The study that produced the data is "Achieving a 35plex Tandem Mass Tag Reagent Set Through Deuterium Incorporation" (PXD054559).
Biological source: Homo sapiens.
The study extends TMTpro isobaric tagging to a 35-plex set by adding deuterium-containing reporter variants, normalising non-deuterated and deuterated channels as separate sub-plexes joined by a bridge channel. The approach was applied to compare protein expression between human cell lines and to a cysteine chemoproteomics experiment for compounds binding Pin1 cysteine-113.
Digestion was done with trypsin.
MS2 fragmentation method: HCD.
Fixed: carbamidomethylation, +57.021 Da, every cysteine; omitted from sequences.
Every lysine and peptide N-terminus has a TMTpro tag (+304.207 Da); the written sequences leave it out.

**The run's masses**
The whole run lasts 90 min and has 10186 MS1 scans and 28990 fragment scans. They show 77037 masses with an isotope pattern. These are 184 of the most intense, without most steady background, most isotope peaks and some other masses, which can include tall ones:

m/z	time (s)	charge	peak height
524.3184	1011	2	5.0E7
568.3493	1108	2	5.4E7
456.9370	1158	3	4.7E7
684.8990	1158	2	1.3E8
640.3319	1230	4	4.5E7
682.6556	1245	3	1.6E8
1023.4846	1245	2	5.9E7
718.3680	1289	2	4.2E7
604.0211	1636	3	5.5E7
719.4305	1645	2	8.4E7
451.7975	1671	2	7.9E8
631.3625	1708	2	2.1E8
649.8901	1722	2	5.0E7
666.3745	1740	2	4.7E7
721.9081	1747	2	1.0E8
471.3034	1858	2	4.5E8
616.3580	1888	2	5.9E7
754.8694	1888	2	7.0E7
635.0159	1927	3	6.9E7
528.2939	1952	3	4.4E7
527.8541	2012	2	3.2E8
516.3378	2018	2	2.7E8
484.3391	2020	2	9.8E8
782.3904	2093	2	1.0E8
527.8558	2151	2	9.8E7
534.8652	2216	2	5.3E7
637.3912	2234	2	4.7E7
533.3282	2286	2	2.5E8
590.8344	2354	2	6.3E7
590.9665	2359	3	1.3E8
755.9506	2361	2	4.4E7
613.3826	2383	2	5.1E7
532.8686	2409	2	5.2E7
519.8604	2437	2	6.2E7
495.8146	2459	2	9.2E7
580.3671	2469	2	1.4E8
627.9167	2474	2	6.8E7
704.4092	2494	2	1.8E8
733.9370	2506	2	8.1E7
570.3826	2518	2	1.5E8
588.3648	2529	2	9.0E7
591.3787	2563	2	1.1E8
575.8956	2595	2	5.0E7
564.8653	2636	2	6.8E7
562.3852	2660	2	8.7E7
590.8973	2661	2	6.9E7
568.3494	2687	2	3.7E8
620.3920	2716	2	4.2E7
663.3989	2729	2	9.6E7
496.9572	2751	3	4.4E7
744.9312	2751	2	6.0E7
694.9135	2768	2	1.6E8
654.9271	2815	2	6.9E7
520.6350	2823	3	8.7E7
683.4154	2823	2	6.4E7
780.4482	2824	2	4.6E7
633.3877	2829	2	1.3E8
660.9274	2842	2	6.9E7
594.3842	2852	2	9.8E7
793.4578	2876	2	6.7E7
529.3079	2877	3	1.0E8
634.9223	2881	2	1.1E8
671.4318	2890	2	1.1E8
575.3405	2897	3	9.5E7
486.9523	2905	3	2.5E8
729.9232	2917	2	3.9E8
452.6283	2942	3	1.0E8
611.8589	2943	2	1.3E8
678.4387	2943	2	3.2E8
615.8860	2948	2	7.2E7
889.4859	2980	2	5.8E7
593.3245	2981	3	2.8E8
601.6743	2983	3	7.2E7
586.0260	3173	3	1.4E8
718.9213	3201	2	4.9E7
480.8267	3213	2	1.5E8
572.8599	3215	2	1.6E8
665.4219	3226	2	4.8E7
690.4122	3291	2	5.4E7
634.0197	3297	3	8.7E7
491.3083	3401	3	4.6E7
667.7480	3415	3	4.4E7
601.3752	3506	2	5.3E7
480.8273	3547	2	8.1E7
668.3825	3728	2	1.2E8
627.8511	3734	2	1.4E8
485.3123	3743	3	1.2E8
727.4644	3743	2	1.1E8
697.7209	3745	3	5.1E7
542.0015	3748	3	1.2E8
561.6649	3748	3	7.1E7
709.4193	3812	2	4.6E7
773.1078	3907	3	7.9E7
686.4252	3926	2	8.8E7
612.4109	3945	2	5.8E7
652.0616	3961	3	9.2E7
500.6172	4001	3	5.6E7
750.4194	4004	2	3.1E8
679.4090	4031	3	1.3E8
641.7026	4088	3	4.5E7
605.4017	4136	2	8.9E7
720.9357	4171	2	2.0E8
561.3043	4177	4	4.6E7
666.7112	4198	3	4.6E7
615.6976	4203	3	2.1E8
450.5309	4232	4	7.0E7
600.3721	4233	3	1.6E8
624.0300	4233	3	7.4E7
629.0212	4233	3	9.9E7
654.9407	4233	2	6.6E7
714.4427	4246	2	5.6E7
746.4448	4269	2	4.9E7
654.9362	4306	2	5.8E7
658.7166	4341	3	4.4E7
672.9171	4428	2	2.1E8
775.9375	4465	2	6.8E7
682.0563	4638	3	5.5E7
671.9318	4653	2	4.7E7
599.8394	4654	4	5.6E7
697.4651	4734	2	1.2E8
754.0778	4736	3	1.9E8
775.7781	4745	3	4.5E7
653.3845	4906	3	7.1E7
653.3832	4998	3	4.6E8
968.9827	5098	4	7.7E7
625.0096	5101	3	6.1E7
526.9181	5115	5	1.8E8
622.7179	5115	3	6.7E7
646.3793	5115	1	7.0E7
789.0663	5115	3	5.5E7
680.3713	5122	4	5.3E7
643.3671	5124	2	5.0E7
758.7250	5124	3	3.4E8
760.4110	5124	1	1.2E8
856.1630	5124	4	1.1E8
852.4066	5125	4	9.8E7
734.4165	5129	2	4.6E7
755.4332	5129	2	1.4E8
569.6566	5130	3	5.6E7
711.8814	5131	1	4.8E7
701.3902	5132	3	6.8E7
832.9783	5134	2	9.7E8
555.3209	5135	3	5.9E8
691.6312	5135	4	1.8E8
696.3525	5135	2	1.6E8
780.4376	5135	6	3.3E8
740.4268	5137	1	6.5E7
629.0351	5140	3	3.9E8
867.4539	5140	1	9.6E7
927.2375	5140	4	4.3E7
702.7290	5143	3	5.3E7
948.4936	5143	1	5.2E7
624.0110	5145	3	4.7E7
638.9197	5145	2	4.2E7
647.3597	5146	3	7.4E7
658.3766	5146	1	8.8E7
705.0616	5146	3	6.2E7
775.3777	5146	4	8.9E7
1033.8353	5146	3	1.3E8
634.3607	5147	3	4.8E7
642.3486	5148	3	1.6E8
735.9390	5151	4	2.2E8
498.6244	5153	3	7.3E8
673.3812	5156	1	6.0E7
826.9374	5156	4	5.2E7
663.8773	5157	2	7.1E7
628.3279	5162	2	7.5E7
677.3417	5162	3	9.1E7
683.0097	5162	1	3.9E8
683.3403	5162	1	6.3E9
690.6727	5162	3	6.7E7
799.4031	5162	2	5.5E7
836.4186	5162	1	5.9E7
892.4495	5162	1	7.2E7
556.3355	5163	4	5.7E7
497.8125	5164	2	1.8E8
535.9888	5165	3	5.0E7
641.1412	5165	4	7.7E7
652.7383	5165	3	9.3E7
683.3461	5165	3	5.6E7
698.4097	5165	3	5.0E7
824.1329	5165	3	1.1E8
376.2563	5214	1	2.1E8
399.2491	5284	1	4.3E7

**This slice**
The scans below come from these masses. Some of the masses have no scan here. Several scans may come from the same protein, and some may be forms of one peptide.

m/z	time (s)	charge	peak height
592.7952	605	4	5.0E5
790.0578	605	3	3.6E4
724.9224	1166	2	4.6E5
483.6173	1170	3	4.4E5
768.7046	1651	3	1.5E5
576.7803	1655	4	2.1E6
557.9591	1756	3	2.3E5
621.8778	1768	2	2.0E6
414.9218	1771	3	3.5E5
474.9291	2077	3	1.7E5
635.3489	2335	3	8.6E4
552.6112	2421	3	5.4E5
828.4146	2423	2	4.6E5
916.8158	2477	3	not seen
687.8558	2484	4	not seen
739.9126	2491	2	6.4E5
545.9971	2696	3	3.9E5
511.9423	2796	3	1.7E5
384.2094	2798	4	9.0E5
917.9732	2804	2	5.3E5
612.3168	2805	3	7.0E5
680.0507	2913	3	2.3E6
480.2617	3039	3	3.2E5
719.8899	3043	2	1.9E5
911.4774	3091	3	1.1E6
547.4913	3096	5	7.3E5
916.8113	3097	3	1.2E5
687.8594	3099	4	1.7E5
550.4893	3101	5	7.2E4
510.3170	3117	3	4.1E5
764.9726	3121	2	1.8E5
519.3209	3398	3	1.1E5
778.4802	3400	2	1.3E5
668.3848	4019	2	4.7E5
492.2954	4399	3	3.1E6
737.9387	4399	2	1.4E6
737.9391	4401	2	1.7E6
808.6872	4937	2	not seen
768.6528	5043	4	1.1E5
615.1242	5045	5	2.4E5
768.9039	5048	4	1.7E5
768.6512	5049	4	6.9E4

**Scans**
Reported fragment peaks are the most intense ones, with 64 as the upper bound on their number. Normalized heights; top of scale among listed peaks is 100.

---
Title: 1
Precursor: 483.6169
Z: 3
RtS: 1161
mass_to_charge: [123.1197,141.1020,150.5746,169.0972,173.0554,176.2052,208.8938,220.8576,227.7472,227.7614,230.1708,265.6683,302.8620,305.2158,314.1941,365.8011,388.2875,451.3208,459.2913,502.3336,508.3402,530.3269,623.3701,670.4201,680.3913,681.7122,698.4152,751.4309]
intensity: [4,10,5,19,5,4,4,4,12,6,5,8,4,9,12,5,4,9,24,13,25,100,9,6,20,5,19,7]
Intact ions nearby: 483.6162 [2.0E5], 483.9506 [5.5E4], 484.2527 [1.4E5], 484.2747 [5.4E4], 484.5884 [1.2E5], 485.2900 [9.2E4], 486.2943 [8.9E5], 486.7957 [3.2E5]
Peptide: PGAPAAGDGK
How sure: 0.99
What each peak is: 141.1020 [internal-AP-CO], 169.0972 [internal-AP], 173.0554 [internal-GD], 305.2158 [cleaved tag], 451.3208 [y1], 459.2913 [b2], 502.3336 [a3], 508.3402 [y2], 530.3269 [b3], 623.3701 [y3], 670.4201 [a5], 680.3913 [y4], 698.4152 [b5], 751.4309 [y5]

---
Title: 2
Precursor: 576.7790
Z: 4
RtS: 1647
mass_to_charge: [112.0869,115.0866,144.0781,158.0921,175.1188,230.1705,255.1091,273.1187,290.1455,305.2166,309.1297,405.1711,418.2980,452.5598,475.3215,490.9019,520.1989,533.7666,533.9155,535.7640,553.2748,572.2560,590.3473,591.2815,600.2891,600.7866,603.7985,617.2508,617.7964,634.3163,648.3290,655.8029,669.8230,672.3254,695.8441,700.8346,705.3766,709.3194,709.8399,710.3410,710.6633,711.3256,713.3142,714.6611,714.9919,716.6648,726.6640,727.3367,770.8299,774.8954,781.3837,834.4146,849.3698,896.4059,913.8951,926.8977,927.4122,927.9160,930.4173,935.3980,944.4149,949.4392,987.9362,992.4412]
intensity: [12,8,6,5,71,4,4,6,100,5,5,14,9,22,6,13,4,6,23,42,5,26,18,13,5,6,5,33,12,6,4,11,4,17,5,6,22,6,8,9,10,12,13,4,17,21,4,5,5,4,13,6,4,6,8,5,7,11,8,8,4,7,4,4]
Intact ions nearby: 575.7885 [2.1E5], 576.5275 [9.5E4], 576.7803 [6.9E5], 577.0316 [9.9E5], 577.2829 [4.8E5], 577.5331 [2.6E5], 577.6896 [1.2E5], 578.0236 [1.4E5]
Peptide: LGDDEDREPSLRPDDDR
How sure: 0.99
What each peak is: 112.0869 [R-NH3 immonium], 158.0921 [y1-NH3], 175.1188 [y1], 273.1187 [y2-NH3], 290.1455 [y2], 305.2166 [cleaved tag], 309.1297 [y5^2+], 405.1711 [y3], 418.2980 [b1], 452.5598 [y11^3+], 475.3215 [b2], 490.9019 [y12^3+], 520.1989 [y4], 533.9155 [y13^3+], 535.7640 [y9^2+], 553.2748 [b7^2+], 572.2560 [y14^3+], 590.3473 [b3], 591.2815 [y10-H2O^2+], 600.2891 [y10^2+], 600.7866 [y10^2+ M+1], 617.2508 [y5], 617.7964 [b8^2+], 669.8230 [y11-NH3^2+], 672.3254 [b15^3+], 700.8346 [b10-H2O^2+], 705.3766 [b4], 709.8399 [b10^2+], 710.3410 [b10^2+ M+1], 710.6633 [b16^3+], 727.3367 [y12-NH3^2+], 834.4146 [b5], 849.3698 [y14-NH3^2+], 935.3980 [y16-NH3^2+], 949.4392 [b6]

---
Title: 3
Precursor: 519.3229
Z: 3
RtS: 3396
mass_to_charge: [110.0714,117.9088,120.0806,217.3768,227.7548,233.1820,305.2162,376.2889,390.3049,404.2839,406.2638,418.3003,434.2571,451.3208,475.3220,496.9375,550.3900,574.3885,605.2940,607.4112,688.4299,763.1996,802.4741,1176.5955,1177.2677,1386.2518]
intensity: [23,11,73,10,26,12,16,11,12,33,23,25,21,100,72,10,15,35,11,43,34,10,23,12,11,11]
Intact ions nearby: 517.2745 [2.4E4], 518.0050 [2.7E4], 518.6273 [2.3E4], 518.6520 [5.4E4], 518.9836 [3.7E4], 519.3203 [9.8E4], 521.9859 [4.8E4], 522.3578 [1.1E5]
Peptide: VAVNNFGVK
How sure: 0.99
What each peak is: 120.0806 [F immonium], 305.2162 [cleaved tag], 376.2889 [a1], 404.2839 [b1], 451.3208 [y1], 475.3220 [b2], 550.3900 [y2], 574.3885 [b3], 607.4112 [y3], 688.4299 [b4], 802.4741 [b5]

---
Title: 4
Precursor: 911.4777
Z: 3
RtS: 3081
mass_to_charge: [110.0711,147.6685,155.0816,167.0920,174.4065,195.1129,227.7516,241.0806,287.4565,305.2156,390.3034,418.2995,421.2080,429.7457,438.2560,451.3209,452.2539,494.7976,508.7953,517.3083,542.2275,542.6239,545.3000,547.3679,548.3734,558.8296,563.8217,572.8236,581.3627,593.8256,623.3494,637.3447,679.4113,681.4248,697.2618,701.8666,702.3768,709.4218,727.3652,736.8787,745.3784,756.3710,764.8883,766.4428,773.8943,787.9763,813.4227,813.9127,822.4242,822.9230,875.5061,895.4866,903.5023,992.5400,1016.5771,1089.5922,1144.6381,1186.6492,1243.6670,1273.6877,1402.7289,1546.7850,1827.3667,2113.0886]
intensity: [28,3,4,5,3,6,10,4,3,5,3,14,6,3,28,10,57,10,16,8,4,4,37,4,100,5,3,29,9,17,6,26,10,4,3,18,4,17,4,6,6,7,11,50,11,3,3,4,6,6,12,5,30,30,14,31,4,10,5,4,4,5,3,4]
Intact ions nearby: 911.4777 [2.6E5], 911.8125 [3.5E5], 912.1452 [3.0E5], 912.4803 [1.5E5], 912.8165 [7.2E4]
Peptide: LYQGHLQEESGPPPESMPK
How sure: 0.99
What each peak is: 110.0711 [H immonium], 155.0816 [internal-GP], 195.1129 [internal-PP], 305.2156 [cleaved tag], 390.3034 [a1], 418.2995 [b1], 421.2080 [internal-PPPE], 451.3209 [y1], 452.2539 [b5^2+], 508.7953 [b6^2+], 542.2275 [internal-PPESM], 545.3000 [y7^2+], 548.3734 [y2], 563.8217 [b7-H2O^2+], 572.8236 [b7^2+], 581.3627 [b2], 593.8256 [y8^2+], 637.3447 [b8^2+], 679.4113 [y3], 681.4248 [a3], 701.8666 [b9^2+], 709.4218 [b3], 736.8787 [b10-NH3^2+], 745.3784 [b10^2+], 764.8883 [b11-H2O^2+], 766.4428 [b4], 773.8943 [b11^2+], 813.4227 [b12-H2O^2+], 813.9127 [b12-NH3^2+], 822.4242 [b12^2+], 822.9230 [b12^2+ M+1], 875.5061 [a5], 895.4866 [y5], 903.5023 [b5], 992.5400 [y6], 1016.5771 [b6], 1089.5922 [y7], 1144.6381 [b7], 1186.6492 [y8], 1243.6670 [y9], 1273.6877 [b8], 1402.7289 [b9], 1546.7850 [b11]

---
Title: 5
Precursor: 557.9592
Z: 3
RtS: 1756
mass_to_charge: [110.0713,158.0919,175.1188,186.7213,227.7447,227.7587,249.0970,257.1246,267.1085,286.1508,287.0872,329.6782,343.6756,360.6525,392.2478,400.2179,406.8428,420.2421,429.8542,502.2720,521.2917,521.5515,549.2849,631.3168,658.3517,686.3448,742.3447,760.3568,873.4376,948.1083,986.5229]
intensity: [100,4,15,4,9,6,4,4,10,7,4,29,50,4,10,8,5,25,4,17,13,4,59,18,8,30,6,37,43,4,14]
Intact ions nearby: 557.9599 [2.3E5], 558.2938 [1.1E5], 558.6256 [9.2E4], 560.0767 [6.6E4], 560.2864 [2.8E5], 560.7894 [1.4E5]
Peptide: DEHLLEEAQQR
How sure: 0.99
What each peak is: 110.0713 [H immonium], 158.0919 [y1-NH3], 175.1188 [y1], 249.0970 [internal-EH-H2O], 257.1246 [internal-QQ], 267.1085 [internal-EH], 286.1508 [y2-NH3], 343.6756 [b3^2+], 392.2478 [a1], 400.2179 [b4^2+], 420.2421 [b1], 502.2720 [y4], 521.2917 [a2], 549.2849 [b2], 631.3168 [y5], 658.3517 [a3], 686.3448 [b3], 742.3447 [y6-H2O], 760.3568 [y6], 873.4376 [y7], 986.5229 [y8]

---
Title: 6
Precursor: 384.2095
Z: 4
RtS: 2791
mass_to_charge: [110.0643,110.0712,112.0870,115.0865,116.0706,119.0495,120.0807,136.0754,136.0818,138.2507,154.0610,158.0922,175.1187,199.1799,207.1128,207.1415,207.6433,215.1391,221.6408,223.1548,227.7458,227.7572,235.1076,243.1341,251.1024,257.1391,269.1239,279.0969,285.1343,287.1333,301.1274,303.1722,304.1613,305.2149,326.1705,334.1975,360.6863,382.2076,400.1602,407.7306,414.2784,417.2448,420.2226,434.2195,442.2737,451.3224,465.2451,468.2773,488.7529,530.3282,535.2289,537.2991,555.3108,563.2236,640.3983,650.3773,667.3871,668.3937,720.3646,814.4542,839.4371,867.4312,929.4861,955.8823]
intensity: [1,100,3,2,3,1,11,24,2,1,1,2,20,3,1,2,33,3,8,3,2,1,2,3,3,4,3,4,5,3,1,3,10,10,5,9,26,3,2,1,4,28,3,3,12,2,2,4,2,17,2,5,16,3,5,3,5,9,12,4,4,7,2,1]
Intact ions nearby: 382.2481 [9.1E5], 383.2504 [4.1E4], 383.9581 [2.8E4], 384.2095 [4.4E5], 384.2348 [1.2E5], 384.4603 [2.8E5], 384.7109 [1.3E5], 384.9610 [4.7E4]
Peptide: HYDFHILER
How sure: 0.99
What each peak is: 110.0712 [H immonium], 112.0870 [R-NH3 immonium], 120.0807 [F immonium], 136.0754 [Y immonium], 158.0922 [y1-NH3], 175.1187 [y1], 215.1391 [internal-LE-CO], 221.6408 [b1^2+], 243.1341 [internal-LE], 251.1024 [internal-YD-CO], 257.1391 [internal-FH-CO], 279.0969 [internal-YD], 285.1343 [internal-FH], 287.1333 [y2-NH3], 303.1722 [b2^2+], 304.1613 [y2], 305.2149 [cleaved tag], 334.1975 [y5^2+], 360.6863 [b3^2+], 400.1602 [internal-DFH], 407.7306 [y6^2+], 414.2784 [a1], 417.2448 [y3], 434.2195 [b4^2+], 442.2737 [b1], 465.2451 [y7^2+], 530.3282 [y4], 563.2236 [internal-YDFH], 667.3871 [y5], 720.3646 [b3], 814.4542 [y6], 839.4371 [a4], 867.4312 [b4], 929.4861 [y7]

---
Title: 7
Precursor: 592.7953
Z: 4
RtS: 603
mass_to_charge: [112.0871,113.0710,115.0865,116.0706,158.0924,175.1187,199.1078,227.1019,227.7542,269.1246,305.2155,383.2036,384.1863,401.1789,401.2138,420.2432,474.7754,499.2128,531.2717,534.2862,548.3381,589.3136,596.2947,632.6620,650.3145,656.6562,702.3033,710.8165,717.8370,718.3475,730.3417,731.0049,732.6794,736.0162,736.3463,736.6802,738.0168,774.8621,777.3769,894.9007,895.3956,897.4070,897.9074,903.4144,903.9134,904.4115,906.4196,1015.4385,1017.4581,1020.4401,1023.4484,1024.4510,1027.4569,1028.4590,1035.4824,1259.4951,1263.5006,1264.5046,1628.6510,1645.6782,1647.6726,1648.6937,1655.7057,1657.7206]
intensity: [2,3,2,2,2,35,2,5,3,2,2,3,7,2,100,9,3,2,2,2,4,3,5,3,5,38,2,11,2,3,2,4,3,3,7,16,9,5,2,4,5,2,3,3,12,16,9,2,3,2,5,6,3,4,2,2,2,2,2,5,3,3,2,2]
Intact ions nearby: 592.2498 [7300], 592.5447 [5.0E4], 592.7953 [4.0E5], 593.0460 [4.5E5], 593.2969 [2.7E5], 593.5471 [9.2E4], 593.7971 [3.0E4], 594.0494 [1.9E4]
Peptide: DNQDREENDKDPER
How sure: 0.99
What each peak is: 112.0871 [R-NH3 immonium], 158.0924 [y1-NH3], 175.1187 [y1], 199.1078 [internal-PE-CO], 227.1019 [internal-PE], 305.2155 [cleaved tag], 383.2036 [y3-H2O], 384.1863 [y3-NH3], 401.1789 [internal-DRE], 401.2138 [y3], 420.2432 [b1], 474.7754 [y5^2+], 499.2128 [y4-NH3], 531.2717 [y10^3+], 534.2862 [b2], 548.3381 [internal-DK], 589.3136 [y7^2+], 650.3145 [y13^3+], 656.6562 [b11^3+], 702.3033 [b9-NH3^2+], 710.8165 [b9^2+], 718.3475 [y9^2+], 777.3769 [b4]

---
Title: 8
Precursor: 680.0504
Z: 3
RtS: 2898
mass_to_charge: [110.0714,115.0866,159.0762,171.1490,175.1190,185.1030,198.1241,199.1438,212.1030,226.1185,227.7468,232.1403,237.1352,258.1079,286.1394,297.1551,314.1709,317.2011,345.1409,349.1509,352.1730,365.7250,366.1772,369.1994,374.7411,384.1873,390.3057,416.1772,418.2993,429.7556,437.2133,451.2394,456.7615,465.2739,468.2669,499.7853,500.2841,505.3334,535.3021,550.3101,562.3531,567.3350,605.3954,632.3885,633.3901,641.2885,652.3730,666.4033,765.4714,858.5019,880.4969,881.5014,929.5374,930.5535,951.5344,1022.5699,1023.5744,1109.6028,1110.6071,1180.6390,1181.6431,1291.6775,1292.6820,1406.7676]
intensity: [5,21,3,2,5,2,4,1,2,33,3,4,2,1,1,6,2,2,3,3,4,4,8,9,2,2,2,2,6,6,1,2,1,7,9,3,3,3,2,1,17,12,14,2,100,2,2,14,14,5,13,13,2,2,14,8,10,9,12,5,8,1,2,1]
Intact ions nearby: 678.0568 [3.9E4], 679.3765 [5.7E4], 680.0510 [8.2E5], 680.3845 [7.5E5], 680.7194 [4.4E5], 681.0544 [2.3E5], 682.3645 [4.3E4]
Peptide: LSGAPQASAADVVVVHGR
How sure: 0.99
What each peak is: 110.0714 [H immonium], 159.0762 [internal-AS], 171.1490 [internal-VV-CO], 175.1190 [y1], 185.1030 [y3^2+], 198.1241 [internal-PQ-CO], 199.1438 [internal-VV], 226.1185 [internal-PQ], 232.1403 [y2], 237.1352 [internal-VH], 258.1079 [internal-AAD], 286.1394 [internal-ADV], 297.1551 [internal-APQ], 314.1709 [internal-DVV], 345.1409 [internal-SAAD], 352.1730 [y3-NH3], 369.1994 [y3], 384.1873 [internal-PQAS], 390.3057 [a1], 418.2993 [b1], 451.2394 [y4-NH3], 468.2669 [y4], 505.3334 [b2], 550.3101 [y5-NH3], 562.3531 [b3], 567.3350 [y5], 605.3954 [a4], 633.3901 [b4], 666.4033 [y6], 765.4714 [y7], 858.5019 [b6], 880.4969 [y8], 881.5014 [y8 M+1], 929.5374 [b7], 951.5344 [y9], 1022.5699 [y10], 1109.6028 [y11], 1110.6071 [y11 M+1], 1180.6390 [y12], 1291.6775 [y13-NH3], 1292.6820 [y13-NH3 M+1]

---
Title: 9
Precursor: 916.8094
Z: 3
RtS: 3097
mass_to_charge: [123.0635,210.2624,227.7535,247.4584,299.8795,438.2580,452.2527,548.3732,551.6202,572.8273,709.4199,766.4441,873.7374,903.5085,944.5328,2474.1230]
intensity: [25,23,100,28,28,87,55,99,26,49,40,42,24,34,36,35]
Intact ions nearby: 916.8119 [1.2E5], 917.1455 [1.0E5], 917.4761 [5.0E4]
Relative to scan 4, this peptide measures about 16.00 Da heavier. Recurring here: scan 4's b3, b4, b5, b5^2+, b7^2+ and y2.
Peptide: LYQGHLQEESGPPPESM[Oxidation]PK
How sure: 0.90
What each peak is: 452.2527 [b5^2+], 548.3732 [y2], 572.8273 [b7^2+], 709.4199 [b3], 766.4441 [b4], 903.5085 [b5], 944.5328 [y6-CH4SO]

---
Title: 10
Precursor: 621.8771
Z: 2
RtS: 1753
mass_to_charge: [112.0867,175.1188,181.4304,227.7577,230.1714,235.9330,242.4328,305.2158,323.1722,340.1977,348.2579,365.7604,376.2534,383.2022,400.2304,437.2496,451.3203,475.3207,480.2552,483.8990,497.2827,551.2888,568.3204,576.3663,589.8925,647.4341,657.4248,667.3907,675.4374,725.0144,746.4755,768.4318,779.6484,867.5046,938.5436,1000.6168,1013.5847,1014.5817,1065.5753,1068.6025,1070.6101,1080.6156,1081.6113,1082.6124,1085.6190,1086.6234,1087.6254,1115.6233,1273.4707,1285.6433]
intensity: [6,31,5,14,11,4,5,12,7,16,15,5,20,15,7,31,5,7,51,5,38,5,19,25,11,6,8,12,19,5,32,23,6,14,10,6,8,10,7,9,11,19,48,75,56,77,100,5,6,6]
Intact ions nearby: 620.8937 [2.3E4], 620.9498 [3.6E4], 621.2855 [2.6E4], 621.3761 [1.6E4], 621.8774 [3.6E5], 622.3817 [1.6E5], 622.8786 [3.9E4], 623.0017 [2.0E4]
Peptide: AVTVAPPGAR
How sure: 0.99
What each peak is: 112.0867 [R-NH3 immonium], 175.1188 [y1], 305.2158 [cleaved tag], 323.1722 [internal-APPG], 348.2579 [a1], 376.2534 [b1], 383.2022 [y4-NH3], 400.2304 [y4], 475.3207 [b2], 480.2552 [y5-NH3], 497.2827 [y5], 551.2888 [y6-NH3], 568.3204 [y6], 576.3663 [b3], 657.4248 [b4-H2O], 667.3907 [y7], 675.4374 [b4], 746.4755 [b5], 768.4318 [y8], 867.5046 [y9]

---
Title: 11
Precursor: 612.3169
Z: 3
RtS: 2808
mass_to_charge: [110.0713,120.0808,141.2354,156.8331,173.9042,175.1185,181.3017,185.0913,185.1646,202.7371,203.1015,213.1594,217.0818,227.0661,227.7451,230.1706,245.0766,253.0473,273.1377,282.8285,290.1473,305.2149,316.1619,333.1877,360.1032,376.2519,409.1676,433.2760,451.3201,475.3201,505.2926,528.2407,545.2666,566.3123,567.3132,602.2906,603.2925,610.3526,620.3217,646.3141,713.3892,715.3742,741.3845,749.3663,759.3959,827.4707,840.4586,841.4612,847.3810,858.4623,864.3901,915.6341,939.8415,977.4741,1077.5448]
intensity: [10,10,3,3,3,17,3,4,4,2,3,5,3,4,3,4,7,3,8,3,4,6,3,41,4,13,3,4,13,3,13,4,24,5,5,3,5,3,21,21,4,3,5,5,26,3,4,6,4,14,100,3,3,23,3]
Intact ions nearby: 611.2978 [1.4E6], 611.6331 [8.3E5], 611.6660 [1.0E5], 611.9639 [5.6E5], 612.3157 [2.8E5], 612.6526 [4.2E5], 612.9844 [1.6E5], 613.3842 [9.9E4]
Peptide: AEDEDIVLTPDGTR
How sure: 0.99
What each peak is: 175.1185 [y1], 185.1646 [internal-IV-CO], 213.1594 [internal-IV], 217.0818 [internal-ED-CO], 227.0661 [internal-ED-H2O], 245.0766 [internal-ED], 273.1377 [y5^2+], 305.2149 [cleaved tag], 316.1619 [y3-NH3], 333.1877 [y3], 360.1032 [internal-DED], 376.2519 [b1], 505.2926 [b2], 528.2407 [y5-NH3], 545.2666 [y5], 620.3217 [b3], 646.3141 [y6], 741.3845 [y7-H2O], 749.3663 [b4], 759.3959 [y7], 840.4586 [y8-H2O], 858.4623 [y8], 864.3901 [b5], 977.4741 [b6]

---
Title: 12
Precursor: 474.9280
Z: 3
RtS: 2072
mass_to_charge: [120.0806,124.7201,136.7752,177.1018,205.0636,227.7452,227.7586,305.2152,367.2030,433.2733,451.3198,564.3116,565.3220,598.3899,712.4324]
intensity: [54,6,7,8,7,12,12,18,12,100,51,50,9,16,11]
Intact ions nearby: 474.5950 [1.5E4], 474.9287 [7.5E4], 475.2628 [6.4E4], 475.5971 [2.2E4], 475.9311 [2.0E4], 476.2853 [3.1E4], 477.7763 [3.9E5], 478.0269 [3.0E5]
Peptide: QMM[Oxidation]GGFK
How sure: 0.98
What each peak is: 120.0806 [F immonium], 205.0636 [internal-M[Oxidation]G], 305.2152 [cleaved tag], 433.2733 [b1], 451.3198 [y1], 564.3116 [b2], 598.3899 [y2], 712.4324 [y4]

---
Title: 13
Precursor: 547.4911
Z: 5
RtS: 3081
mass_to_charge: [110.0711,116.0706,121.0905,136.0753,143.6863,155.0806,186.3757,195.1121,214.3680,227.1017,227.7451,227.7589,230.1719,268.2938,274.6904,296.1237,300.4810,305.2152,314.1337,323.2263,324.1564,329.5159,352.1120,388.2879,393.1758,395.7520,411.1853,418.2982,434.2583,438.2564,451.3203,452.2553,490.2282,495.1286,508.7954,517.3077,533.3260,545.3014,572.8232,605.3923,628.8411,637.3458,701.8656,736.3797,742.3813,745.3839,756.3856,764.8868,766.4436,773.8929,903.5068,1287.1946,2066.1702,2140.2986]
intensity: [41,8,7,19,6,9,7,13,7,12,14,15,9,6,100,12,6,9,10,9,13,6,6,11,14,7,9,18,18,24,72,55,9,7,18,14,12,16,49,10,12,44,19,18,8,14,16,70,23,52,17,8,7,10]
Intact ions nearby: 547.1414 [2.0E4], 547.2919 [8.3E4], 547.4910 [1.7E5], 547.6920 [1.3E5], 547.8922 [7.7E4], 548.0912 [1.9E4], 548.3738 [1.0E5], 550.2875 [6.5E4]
Peptide: LYQGHLQEESGPPPESMPK isolated at M+1
How sure: 0.99
What each peak is: 110.0711 [H immonium], 136.0753 [Y immonium], 155.0806 [internal-GP], 195.1121 [internal-PP], 227.1017 [internal-PE], 274.6904 [y2^2+], 296.1237 [internal-PES-H2O], 305.2152 [cleaved tag], 314.1337 [internal-PES], 324.1564 [internal-PPE], 411.1853 [internal-PPES], 418.2982 [b1], 451.3203 [y1], 452.2553 [b5^2+], 508.7954 [b6^2+], 545.3014 [y7^2+], 572.8232 [b7^2+], 628.8411 [b8-NH3^2+], 637.3458 [b8^2+], 701.8656 [b9^2+], 736.3797 [b10-H2O^2+], 745.3839 [b10^2+], 764.8868 [b11-H2O^2+], 766.4436 [b4], 773.8929 [b11^2+], 903.5068 [b5]

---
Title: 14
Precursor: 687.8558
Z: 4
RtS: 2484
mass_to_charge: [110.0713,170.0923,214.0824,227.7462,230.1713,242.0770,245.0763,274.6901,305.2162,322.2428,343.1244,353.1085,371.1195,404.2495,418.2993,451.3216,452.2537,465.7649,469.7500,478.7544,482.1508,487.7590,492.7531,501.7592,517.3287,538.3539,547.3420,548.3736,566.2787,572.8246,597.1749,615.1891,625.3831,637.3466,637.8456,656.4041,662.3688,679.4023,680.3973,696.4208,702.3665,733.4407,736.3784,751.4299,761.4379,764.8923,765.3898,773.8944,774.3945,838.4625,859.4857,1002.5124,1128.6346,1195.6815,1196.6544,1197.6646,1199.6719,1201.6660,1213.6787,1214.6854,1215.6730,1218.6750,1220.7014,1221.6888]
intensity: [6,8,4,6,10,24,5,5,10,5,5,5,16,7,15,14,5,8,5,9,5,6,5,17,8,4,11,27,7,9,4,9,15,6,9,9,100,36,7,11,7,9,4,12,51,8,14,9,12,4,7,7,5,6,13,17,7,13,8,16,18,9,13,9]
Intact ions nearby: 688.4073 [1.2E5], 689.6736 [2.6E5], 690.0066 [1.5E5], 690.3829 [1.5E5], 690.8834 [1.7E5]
Same neutral mass as scan 9, in a different charge state, but 10 min earlier. Shared peaks include that scan's b5^2+, b7^2+ and y2.
Peptide: LYQGHLQEESGPPPESM[Oxidation]PK
How sure: 0.90
What each peak is: 110.0713 [H immonium], 274.6901 [y2^2+], 305.2162 [cleaved tag], 418.2993 [b1], 451.3216 [y1], 452.2537 [b5^2+], 548.3736 [y2], 572.8246 [b7^2+], 637.3466 [b8^2+], 637.8456 [b8^2+ M+1], 736.3784 [b10-H2O^2+], 764.8923 [b11-H2O^2+], 765.3898 [b11-H2O^2+ M+1], 773.8944 [b11^2+], 774.3945 [b11^2+ M+1]

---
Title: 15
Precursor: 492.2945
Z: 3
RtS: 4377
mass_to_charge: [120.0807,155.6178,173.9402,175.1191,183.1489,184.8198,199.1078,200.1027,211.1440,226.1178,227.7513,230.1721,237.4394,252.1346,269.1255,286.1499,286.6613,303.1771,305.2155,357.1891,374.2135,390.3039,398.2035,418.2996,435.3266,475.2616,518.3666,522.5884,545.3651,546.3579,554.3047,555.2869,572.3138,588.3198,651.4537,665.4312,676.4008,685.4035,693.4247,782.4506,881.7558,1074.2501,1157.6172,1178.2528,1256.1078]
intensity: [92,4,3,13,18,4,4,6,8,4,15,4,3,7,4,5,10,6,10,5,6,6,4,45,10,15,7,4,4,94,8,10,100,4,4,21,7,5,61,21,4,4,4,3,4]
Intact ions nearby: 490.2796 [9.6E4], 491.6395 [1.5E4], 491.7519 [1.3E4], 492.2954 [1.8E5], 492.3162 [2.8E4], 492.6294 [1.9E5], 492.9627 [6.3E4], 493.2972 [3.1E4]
Peptide: LQFPLPTAQR
How sure: 0.99
What each peak is: 120.0807 [F immonium], 175.1191 [y1], 183.1489 [internal-PL-CO], 199.1078 [internal-PT], 200.1027 [internal-AQ], 211.1440 [internal-PL], 286.1499 [y2-NH3], 286.6613 [y5^2+], 303.1771 [y2], 305.2155 [cleaved tag], 357.1891 [y3-NH3], 374.2135 [y3], 390.3039 [a1], 398.2035 [internal-PTAQ], 418.2996 [b1], 475.2616 [y4], 518.3666 [a2], 546.3579 [b2], 554.3047 [y5-H2O], 555.2869 [y5-NH3], 572.3138 [y5], 665.4312 [a3], 676.4008 [b3-NH3], 685.4035 [y6], 693.4247 [b3], 782.4506 [y7]

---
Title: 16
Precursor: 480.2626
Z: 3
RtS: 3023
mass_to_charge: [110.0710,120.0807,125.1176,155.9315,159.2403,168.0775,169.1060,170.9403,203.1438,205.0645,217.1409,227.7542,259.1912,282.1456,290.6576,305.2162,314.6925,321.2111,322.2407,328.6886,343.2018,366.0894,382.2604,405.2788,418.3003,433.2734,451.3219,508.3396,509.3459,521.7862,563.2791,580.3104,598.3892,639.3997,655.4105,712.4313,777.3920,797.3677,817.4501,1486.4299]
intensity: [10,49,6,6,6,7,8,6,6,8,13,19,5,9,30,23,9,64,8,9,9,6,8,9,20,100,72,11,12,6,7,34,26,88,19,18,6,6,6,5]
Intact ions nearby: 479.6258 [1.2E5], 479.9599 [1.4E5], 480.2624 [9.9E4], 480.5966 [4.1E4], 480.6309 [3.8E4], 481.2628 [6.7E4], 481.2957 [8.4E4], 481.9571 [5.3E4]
Compared with scan 12, this peptide measures about 16.00 Da heavier. Shared peaks include scan 12's b1, y1, y2 and y4. Moved by the same mass: scan 12's b2 to 580.3104.
Peptide: QM[Oxidation]M[Oxidation]GGFK
How sure: 0.99
What each peak is: 120.0807 [F immonium], 205.0645 [internal-M[Oxidation]G], 305.2162 [cleaved tag], 405.2788 [a1], 433.2734 [b1], 451.3219 [y1], 563.2791 [b2-NH3], 580.3104 [b2], 598.3892 [y2], 655.4105 [y3], 712.4313 [y4], 777.3920 [b5-CH4SO]

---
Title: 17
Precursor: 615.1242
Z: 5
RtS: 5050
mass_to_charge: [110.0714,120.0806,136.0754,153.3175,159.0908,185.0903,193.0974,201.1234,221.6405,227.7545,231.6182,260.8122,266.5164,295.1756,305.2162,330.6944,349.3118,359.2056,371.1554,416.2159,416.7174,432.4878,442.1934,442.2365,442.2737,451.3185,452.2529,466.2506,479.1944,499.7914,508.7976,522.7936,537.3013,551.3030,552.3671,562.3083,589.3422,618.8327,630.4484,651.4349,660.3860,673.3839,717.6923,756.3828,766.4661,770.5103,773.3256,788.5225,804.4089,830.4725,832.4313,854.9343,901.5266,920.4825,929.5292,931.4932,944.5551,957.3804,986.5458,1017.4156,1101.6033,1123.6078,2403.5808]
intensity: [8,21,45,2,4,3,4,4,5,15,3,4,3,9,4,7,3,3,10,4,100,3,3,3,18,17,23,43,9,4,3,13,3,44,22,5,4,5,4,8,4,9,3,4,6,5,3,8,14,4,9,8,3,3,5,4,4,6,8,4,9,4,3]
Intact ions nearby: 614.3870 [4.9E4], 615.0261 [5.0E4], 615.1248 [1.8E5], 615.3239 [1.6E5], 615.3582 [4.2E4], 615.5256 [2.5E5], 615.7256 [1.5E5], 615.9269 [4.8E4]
Peptide: HFAGDVLGYVTPWNSHGYDVTK
How sure: 0.99
What each peak is: 110.0714 [H immonium], 120.0806 [F immonium], 136.0754 [Y immonium], 159.0908 [W immonium], 201.1234 [internal-VT], 221.6405 [b1^2+], 295.1756 [b2^2+], 305.2162 [cleaved tag], 330.6944 [b3^2+], 359.2056 [b4^2+], 416.7174 [b5^2+], 442.2365 [y9^3+], 442.2737 [b1], 451.3185 [y1], 466.2506 [b6^2+], 522.7936 [b7^2+], 551.3030 [b8^2+], 552.3671 [y2], 562.3083 [y7^2+], 589.3422 [b2], 651.4349 [y3], 660.3860 [b3], 766.4661 [y4], 804.4089 [y11^2+], 832.4313 [b5], 854.9343 [y12^2+], 929.5292 [y5], 931.4932 [b6], 986.5458 [y6], 1101.6033 [b8], 1123.6078 [y7]

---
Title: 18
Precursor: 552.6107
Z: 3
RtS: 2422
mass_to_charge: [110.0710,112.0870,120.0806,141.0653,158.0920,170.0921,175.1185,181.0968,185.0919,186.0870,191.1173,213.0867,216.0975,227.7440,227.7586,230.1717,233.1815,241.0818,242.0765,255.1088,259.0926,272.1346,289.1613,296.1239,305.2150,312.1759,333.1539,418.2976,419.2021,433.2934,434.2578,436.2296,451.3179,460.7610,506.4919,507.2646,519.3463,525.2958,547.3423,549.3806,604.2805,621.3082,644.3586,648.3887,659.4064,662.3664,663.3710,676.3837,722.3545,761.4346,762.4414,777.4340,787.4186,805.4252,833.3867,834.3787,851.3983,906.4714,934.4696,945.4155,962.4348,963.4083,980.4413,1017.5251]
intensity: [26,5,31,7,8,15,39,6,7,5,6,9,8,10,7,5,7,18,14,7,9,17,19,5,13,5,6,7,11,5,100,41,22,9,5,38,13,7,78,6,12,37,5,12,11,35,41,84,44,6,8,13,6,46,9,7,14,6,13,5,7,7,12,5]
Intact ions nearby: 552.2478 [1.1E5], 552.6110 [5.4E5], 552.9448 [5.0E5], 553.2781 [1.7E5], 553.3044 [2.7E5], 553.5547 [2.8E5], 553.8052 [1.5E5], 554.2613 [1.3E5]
Peptide: ELEEETNAFNR
How sure: 0.99
What each peak is: 112.0870 [R-NH3 immonium], 120.0806 [F immonium], 158.0920 [y1-NH3], 175.1185 [y1], 186.0870 [internal-NA], 216.0975 [internal-TN], 241.0818 [internal-EE-H2O], 259.0926 [internal-EE], 272.1346 [y2-NH3], 289.1613 [y2], 305.2150 [cleaved tag], 333.1539 [internal-NAF], 419.2021 [y3-NH3], 434.2578 [b1], 436.2296 [y3], 507.2646 [y4], 519.3463 [a2], 547.3423 [b2], 604.2805 [y5-NH3], 621.3082 [y5], 648.3887 [a3], 676.3837 [b3], 722.3545 [y6], 777.4340 [a4], 787.4186 [b4-H2O], 805.4252 [b4], 833.3867 [y7-H2O], 834.3787 [y7-NH3], 851.3983 [y7], 906.4714 [a5], 934.4696 [b5], 962.4348 [y8-H2O], 963.4083 [y8-NH3], 980.4413 [y8]

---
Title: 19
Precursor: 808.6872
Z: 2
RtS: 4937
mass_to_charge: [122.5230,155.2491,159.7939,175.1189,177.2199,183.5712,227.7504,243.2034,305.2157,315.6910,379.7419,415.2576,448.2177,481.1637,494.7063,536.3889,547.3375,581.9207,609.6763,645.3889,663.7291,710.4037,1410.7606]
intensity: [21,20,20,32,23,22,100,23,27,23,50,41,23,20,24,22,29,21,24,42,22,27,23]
Peptide: unidentified

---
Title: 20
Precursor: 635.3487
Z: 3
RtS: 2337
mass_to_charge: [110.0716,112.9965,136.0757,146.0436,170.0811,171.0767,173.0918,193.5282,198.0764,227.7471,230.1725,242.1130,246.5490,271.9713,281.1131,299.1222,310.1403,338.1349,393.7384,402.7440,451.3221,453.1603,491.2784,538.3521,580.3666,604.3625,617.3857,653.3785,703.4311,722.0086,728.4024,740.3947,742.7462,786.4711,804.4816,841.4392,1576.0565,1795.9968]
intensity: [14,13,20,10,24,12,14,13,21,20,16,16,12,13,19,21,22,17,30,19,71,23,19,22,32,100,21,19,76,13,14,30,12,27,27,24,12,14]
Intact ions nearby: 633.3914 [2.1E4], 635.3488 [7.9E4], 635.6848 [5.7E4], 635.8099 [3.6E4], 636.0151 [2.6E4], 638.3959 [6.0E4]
Peptide: GELVTASTTCEK
How sure: 0.99
What each peak is: 173.0918 [internal-TA], 451.3221 [y1], 491.2784 [b2], 580.3666 [y2], 604.3625 [b3], 703.4311 [b4], 740.3947 [y3], 786.4711 [b5-H2O], 804.4816 [b5], 841.4392 [y4]

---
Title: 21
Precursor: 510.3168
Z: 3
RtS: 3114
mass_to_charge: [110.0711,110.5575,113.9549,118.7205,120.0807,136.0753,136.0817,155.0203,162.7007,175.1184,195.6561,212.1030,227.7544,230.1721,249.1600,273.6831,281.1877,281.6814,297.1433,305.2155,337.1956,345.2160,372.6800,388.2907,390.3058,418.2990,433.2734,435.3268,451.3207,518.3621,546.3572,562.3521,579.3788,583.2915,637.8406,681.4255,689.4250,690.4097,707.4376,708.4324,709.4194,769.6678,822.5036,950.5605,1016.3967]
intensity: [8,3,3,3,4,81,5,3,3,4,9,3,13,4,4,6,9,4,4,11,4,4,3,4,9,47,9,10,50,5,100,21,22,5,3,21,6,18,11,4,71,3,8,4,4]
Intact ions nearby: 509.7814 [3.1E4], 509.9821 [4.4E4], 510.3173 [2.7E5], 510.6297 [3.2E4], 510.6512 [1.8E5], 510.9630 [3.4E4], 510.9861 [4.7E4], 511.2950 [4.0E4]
Peptide: IQYLQQK
How sure: 0.99
What each peak is: 136.0753 [Y immonium], 281.6814 [y2-NH3^2+], 305.2155 [cleaved tag], 390.3058 [a1], 418.2990 [b1], 451.3207 [y1], 518.3621 [a2], 546.3572 [b2], 562.3521 [y2-NH3], 579.3788 [y2], 681.4255 [a3], 689.4250 [y3-H2O], 690.4097 [y3-NH3], 707.4376 [y3], 709.4194 [b3], 822.5036 [b4], 950.5605 [b5]

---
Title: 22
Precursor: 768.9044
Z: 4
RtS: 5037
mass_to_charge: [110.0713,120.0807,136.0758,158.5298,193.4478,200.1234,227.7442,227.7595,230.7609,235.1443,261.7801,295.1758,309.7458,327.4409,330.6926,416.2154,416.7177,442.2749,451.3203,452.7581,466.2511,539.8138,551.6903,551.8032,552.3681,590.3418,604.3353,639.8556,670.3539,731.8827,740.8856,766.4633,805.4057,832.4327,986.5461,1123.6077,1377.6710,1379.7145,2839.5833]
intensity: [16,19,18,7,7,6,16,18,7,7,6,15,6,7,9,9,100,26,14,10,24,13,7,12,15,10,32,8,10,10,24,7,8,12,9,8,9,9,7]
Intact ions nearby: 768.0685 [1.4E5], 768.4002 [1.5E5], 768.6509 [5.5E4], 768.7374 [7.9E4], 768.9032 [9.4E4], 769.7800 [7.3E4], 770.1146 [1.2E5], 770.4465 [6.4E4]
Peptide: HFAGDVLGYVTPWNSHGYDVTK isolated at M+1
How sure: 0.90
What each peak is: 110.0713 [H immonium], 120.0807 [F immonium], 136.0758 [Y immonium], 295.1758 [b2^2+], 330.6926 [b3^2+], 416.7177 [b5^2+], 442.2749 [b1], 451.3203 [y1], 466.2511 [b6^2+], 552.3681 [y2], 766.4633 [y4], 832.4327 [b5], 986.5461 [y6], 1123.6077 [y7]

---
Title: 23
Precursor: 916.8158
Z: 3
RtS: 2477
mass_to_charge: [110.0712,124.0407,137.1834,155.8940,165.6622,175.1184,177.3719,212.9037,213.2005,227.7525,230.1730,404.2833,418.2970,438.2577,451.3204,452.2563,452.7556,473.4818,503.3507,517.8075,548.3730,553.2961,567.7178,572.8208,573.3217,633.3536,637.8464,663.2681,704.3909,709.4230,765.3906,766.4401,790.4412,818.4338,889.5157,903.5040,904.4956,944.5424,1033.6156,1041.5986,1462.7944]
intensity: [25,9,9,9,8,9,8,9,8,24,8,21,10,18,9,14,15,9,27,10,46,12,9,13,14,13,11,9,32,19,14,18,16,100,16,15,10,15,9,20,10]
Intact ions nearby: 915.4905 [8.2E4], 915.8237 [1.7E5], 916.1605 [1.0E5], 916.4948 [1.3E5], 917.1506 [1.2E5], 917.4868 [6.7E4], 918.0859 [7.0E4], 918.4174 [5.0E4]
Same precursor as scan 9, but 10 min earlier. The peaks in common include that scan's b3, b4, b5, b5^2+, b7^2+ and y2.
Peptide: LYQGHLQEESGPPPESM[Oxidation]PK
How sure: 0.90
What each peak is: 110.0712 [H immonium], 418.2970 [b1], 451.3204 [y1], 452.2563 [b5^2+], 452.7556 [b5^2+ M+1], 548.3730 [y2], 553.2961 [y7^2+], 572.8208 [b7^2+], 573.3217 [b7^2+ M+1], 709.4230 [b3], 765.3906 [b11-NH3^2+], 766.4401 [b4], 903.5040 [b5], 944.5424 [y6-CH4SO]

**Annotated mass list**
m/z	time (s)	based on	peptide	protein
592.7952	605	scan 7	DNQDREENDKDPER	EIF3A
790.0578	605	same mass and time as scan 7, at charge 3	DNQDREENDKDPER	EIF3A
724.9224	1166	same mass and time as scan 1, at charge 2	PGAPAAGDGK	HNRNPU
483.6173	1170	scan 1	PGAPAAGDGK	HNRNPU
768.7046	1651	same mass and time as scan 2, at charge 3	LGDDEDREPSLRPDDDR	EIF3A
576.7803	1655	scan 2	LGDDEDREPSLRPDDDR	EIF3A
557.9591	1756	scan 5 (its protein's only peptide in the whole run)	DEHLLEEAQQR	SHROOM2 (rests on one peptide)
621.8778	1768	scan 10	AVTVAPPGAR	HNRNPU
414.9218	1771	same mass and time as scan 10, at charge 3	AVTVAPPGAR	HNRNPU
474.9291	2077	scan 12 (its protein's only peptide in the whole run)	QMM[Oxidation]GGFK	PACSIN2 (rests on one peptide)
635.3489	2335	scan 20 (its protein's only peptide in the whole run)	GELVTASTTCEK	MTUS1 (rests on one peptide)
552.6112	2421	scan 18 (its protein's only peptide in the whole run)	ELEEETNAFNR	SEPTIN8 (rests on one peptide)
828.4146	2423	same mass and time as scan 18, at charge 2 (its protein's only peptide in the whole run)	ELEEETNAFNR	SEPTIN8 (rests on one peptide)
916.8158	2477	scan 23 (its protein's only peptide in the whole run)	LYQGHLQEESGPPPESM[Oxidation]PK	MRPS18B (rests on one peptide)
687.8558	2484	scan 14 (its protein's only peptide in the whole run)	LYQGHLQEESGPPPESM[Oxidation]PK	MRPS18B (rests on one peptide)
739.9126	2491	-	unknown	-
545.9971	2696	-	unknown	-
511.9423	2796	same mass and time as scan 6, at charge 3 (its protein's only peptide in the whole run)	HYDFHILER	R3HDM1 (rests on one peptide)
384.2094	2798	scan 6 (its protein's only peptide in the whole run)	HYDFHILER	R3HDM1 (rests on one peptide)
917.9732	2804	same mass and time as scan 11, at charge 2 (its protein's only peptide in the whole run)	AEDEDIVLTPDGTR	PARD3 (rests on one peptide)
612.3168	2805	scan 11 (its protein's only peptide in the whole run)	AEDEDIVLTPDGTR	PARD3 (rests on one peptide)
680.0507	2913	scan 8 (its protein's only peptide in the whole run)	LSGAPQASAADVVVVHGR	ACAA1 (rests on one peptide)
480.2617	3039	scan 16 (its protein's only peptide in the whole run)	QM[Oxidation]M[Oxidation]GGFK	PACSIN2 (rests on one peptide)
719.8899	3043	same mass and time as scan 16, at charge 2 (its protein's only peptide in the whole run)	QM[Oxidation]M[Oxidation]GGFK	PACSIN2 (rests on one peptide)
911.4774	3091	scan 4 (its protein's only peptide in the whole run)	LYQGHLQEESGPPPESMPK	MRPS18B (rests on one peptide)
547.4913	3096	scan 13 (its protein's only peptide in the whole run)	LYQGHLQEESGPPPESMPK isolated at M+1	MRPS18B (rests on one peptide)
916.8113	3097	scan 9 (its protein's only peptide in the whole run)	LYQGHLQEESGPPPESM[Oxidation]PK	MRPS18B (rests on one peptide)
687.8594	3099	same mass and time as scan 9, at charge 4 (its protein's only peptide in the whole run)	LYQGHLQEESGPPPESM[Oxidation]PK	MRPS18B (rests on one peptide)
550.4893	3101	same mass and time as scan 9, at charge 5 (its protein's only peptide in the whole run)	LYQGHLQEESGPPPESM[Oxidation]PK	MRPS18B (rests on one peptide)
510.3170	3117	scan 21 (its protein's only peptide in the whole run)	IQYLQQK	TRMT13 (rests on one peptide)
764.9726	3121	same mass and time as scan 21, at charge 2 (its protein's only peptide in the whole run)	IQYLQQK	TRMT13 (rests on one peptide)
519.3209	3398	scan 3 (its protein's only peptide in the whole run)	VAVNNFGVK	MYO10 (rests on one peptide)
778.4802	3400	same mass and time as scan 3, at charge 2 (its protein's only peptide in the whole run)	VAVNNFGVK	MYO10 (rests on one peptide)
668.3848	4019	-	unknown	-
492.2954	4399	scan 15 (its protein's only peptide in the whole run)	LQFPLPTAQR	GALK1 (rests on one peptide)
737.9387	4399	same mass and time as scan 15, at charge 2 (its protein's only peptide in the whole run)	LQFPLPTAQR	GALK1 (rests on one peptide)
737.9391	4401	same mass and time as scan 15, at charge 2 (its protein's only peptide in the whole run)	LQFPLPTAQR	GALK1 (rests on one peptide)
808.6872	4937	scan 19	unknown	-
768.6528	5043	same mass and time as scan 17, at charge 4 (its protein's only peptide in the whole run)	HFAGDVLGYVTPWNSHGYDVTK	CHID1 (rests on one peptide)
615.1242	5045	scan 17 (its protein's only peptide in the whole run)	HFAGDVLGYVTPWNSHGYDVTK	CHID1 (rests on one peptide)
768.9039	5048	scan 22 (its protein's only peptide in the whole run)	HFAGDVLGYVTPWNSHGYDVTK isolated at M+1	CHID1 (rests on one peptide)
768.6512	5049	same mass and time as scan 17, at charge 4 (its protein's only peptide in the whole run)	HFAGDVLGYVTPWNSHGYDVTK	CHID1 (rests on one peptide)

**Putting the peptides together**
- Scans 1 and 10: 2 peptides of Heterogeneous nuclear ribonucleoprotein U (HNRNPU, Q00839). These scans cover residues 195-204 and 225-234 of its 825 residues.
- Scans 2 and 7: 2 peptides of Eukaryotic translation initiation factor 3 subunit A (EIF3A, Q14152). These scans cover residues 940-956 and 1212-1225 of its 1382 residues.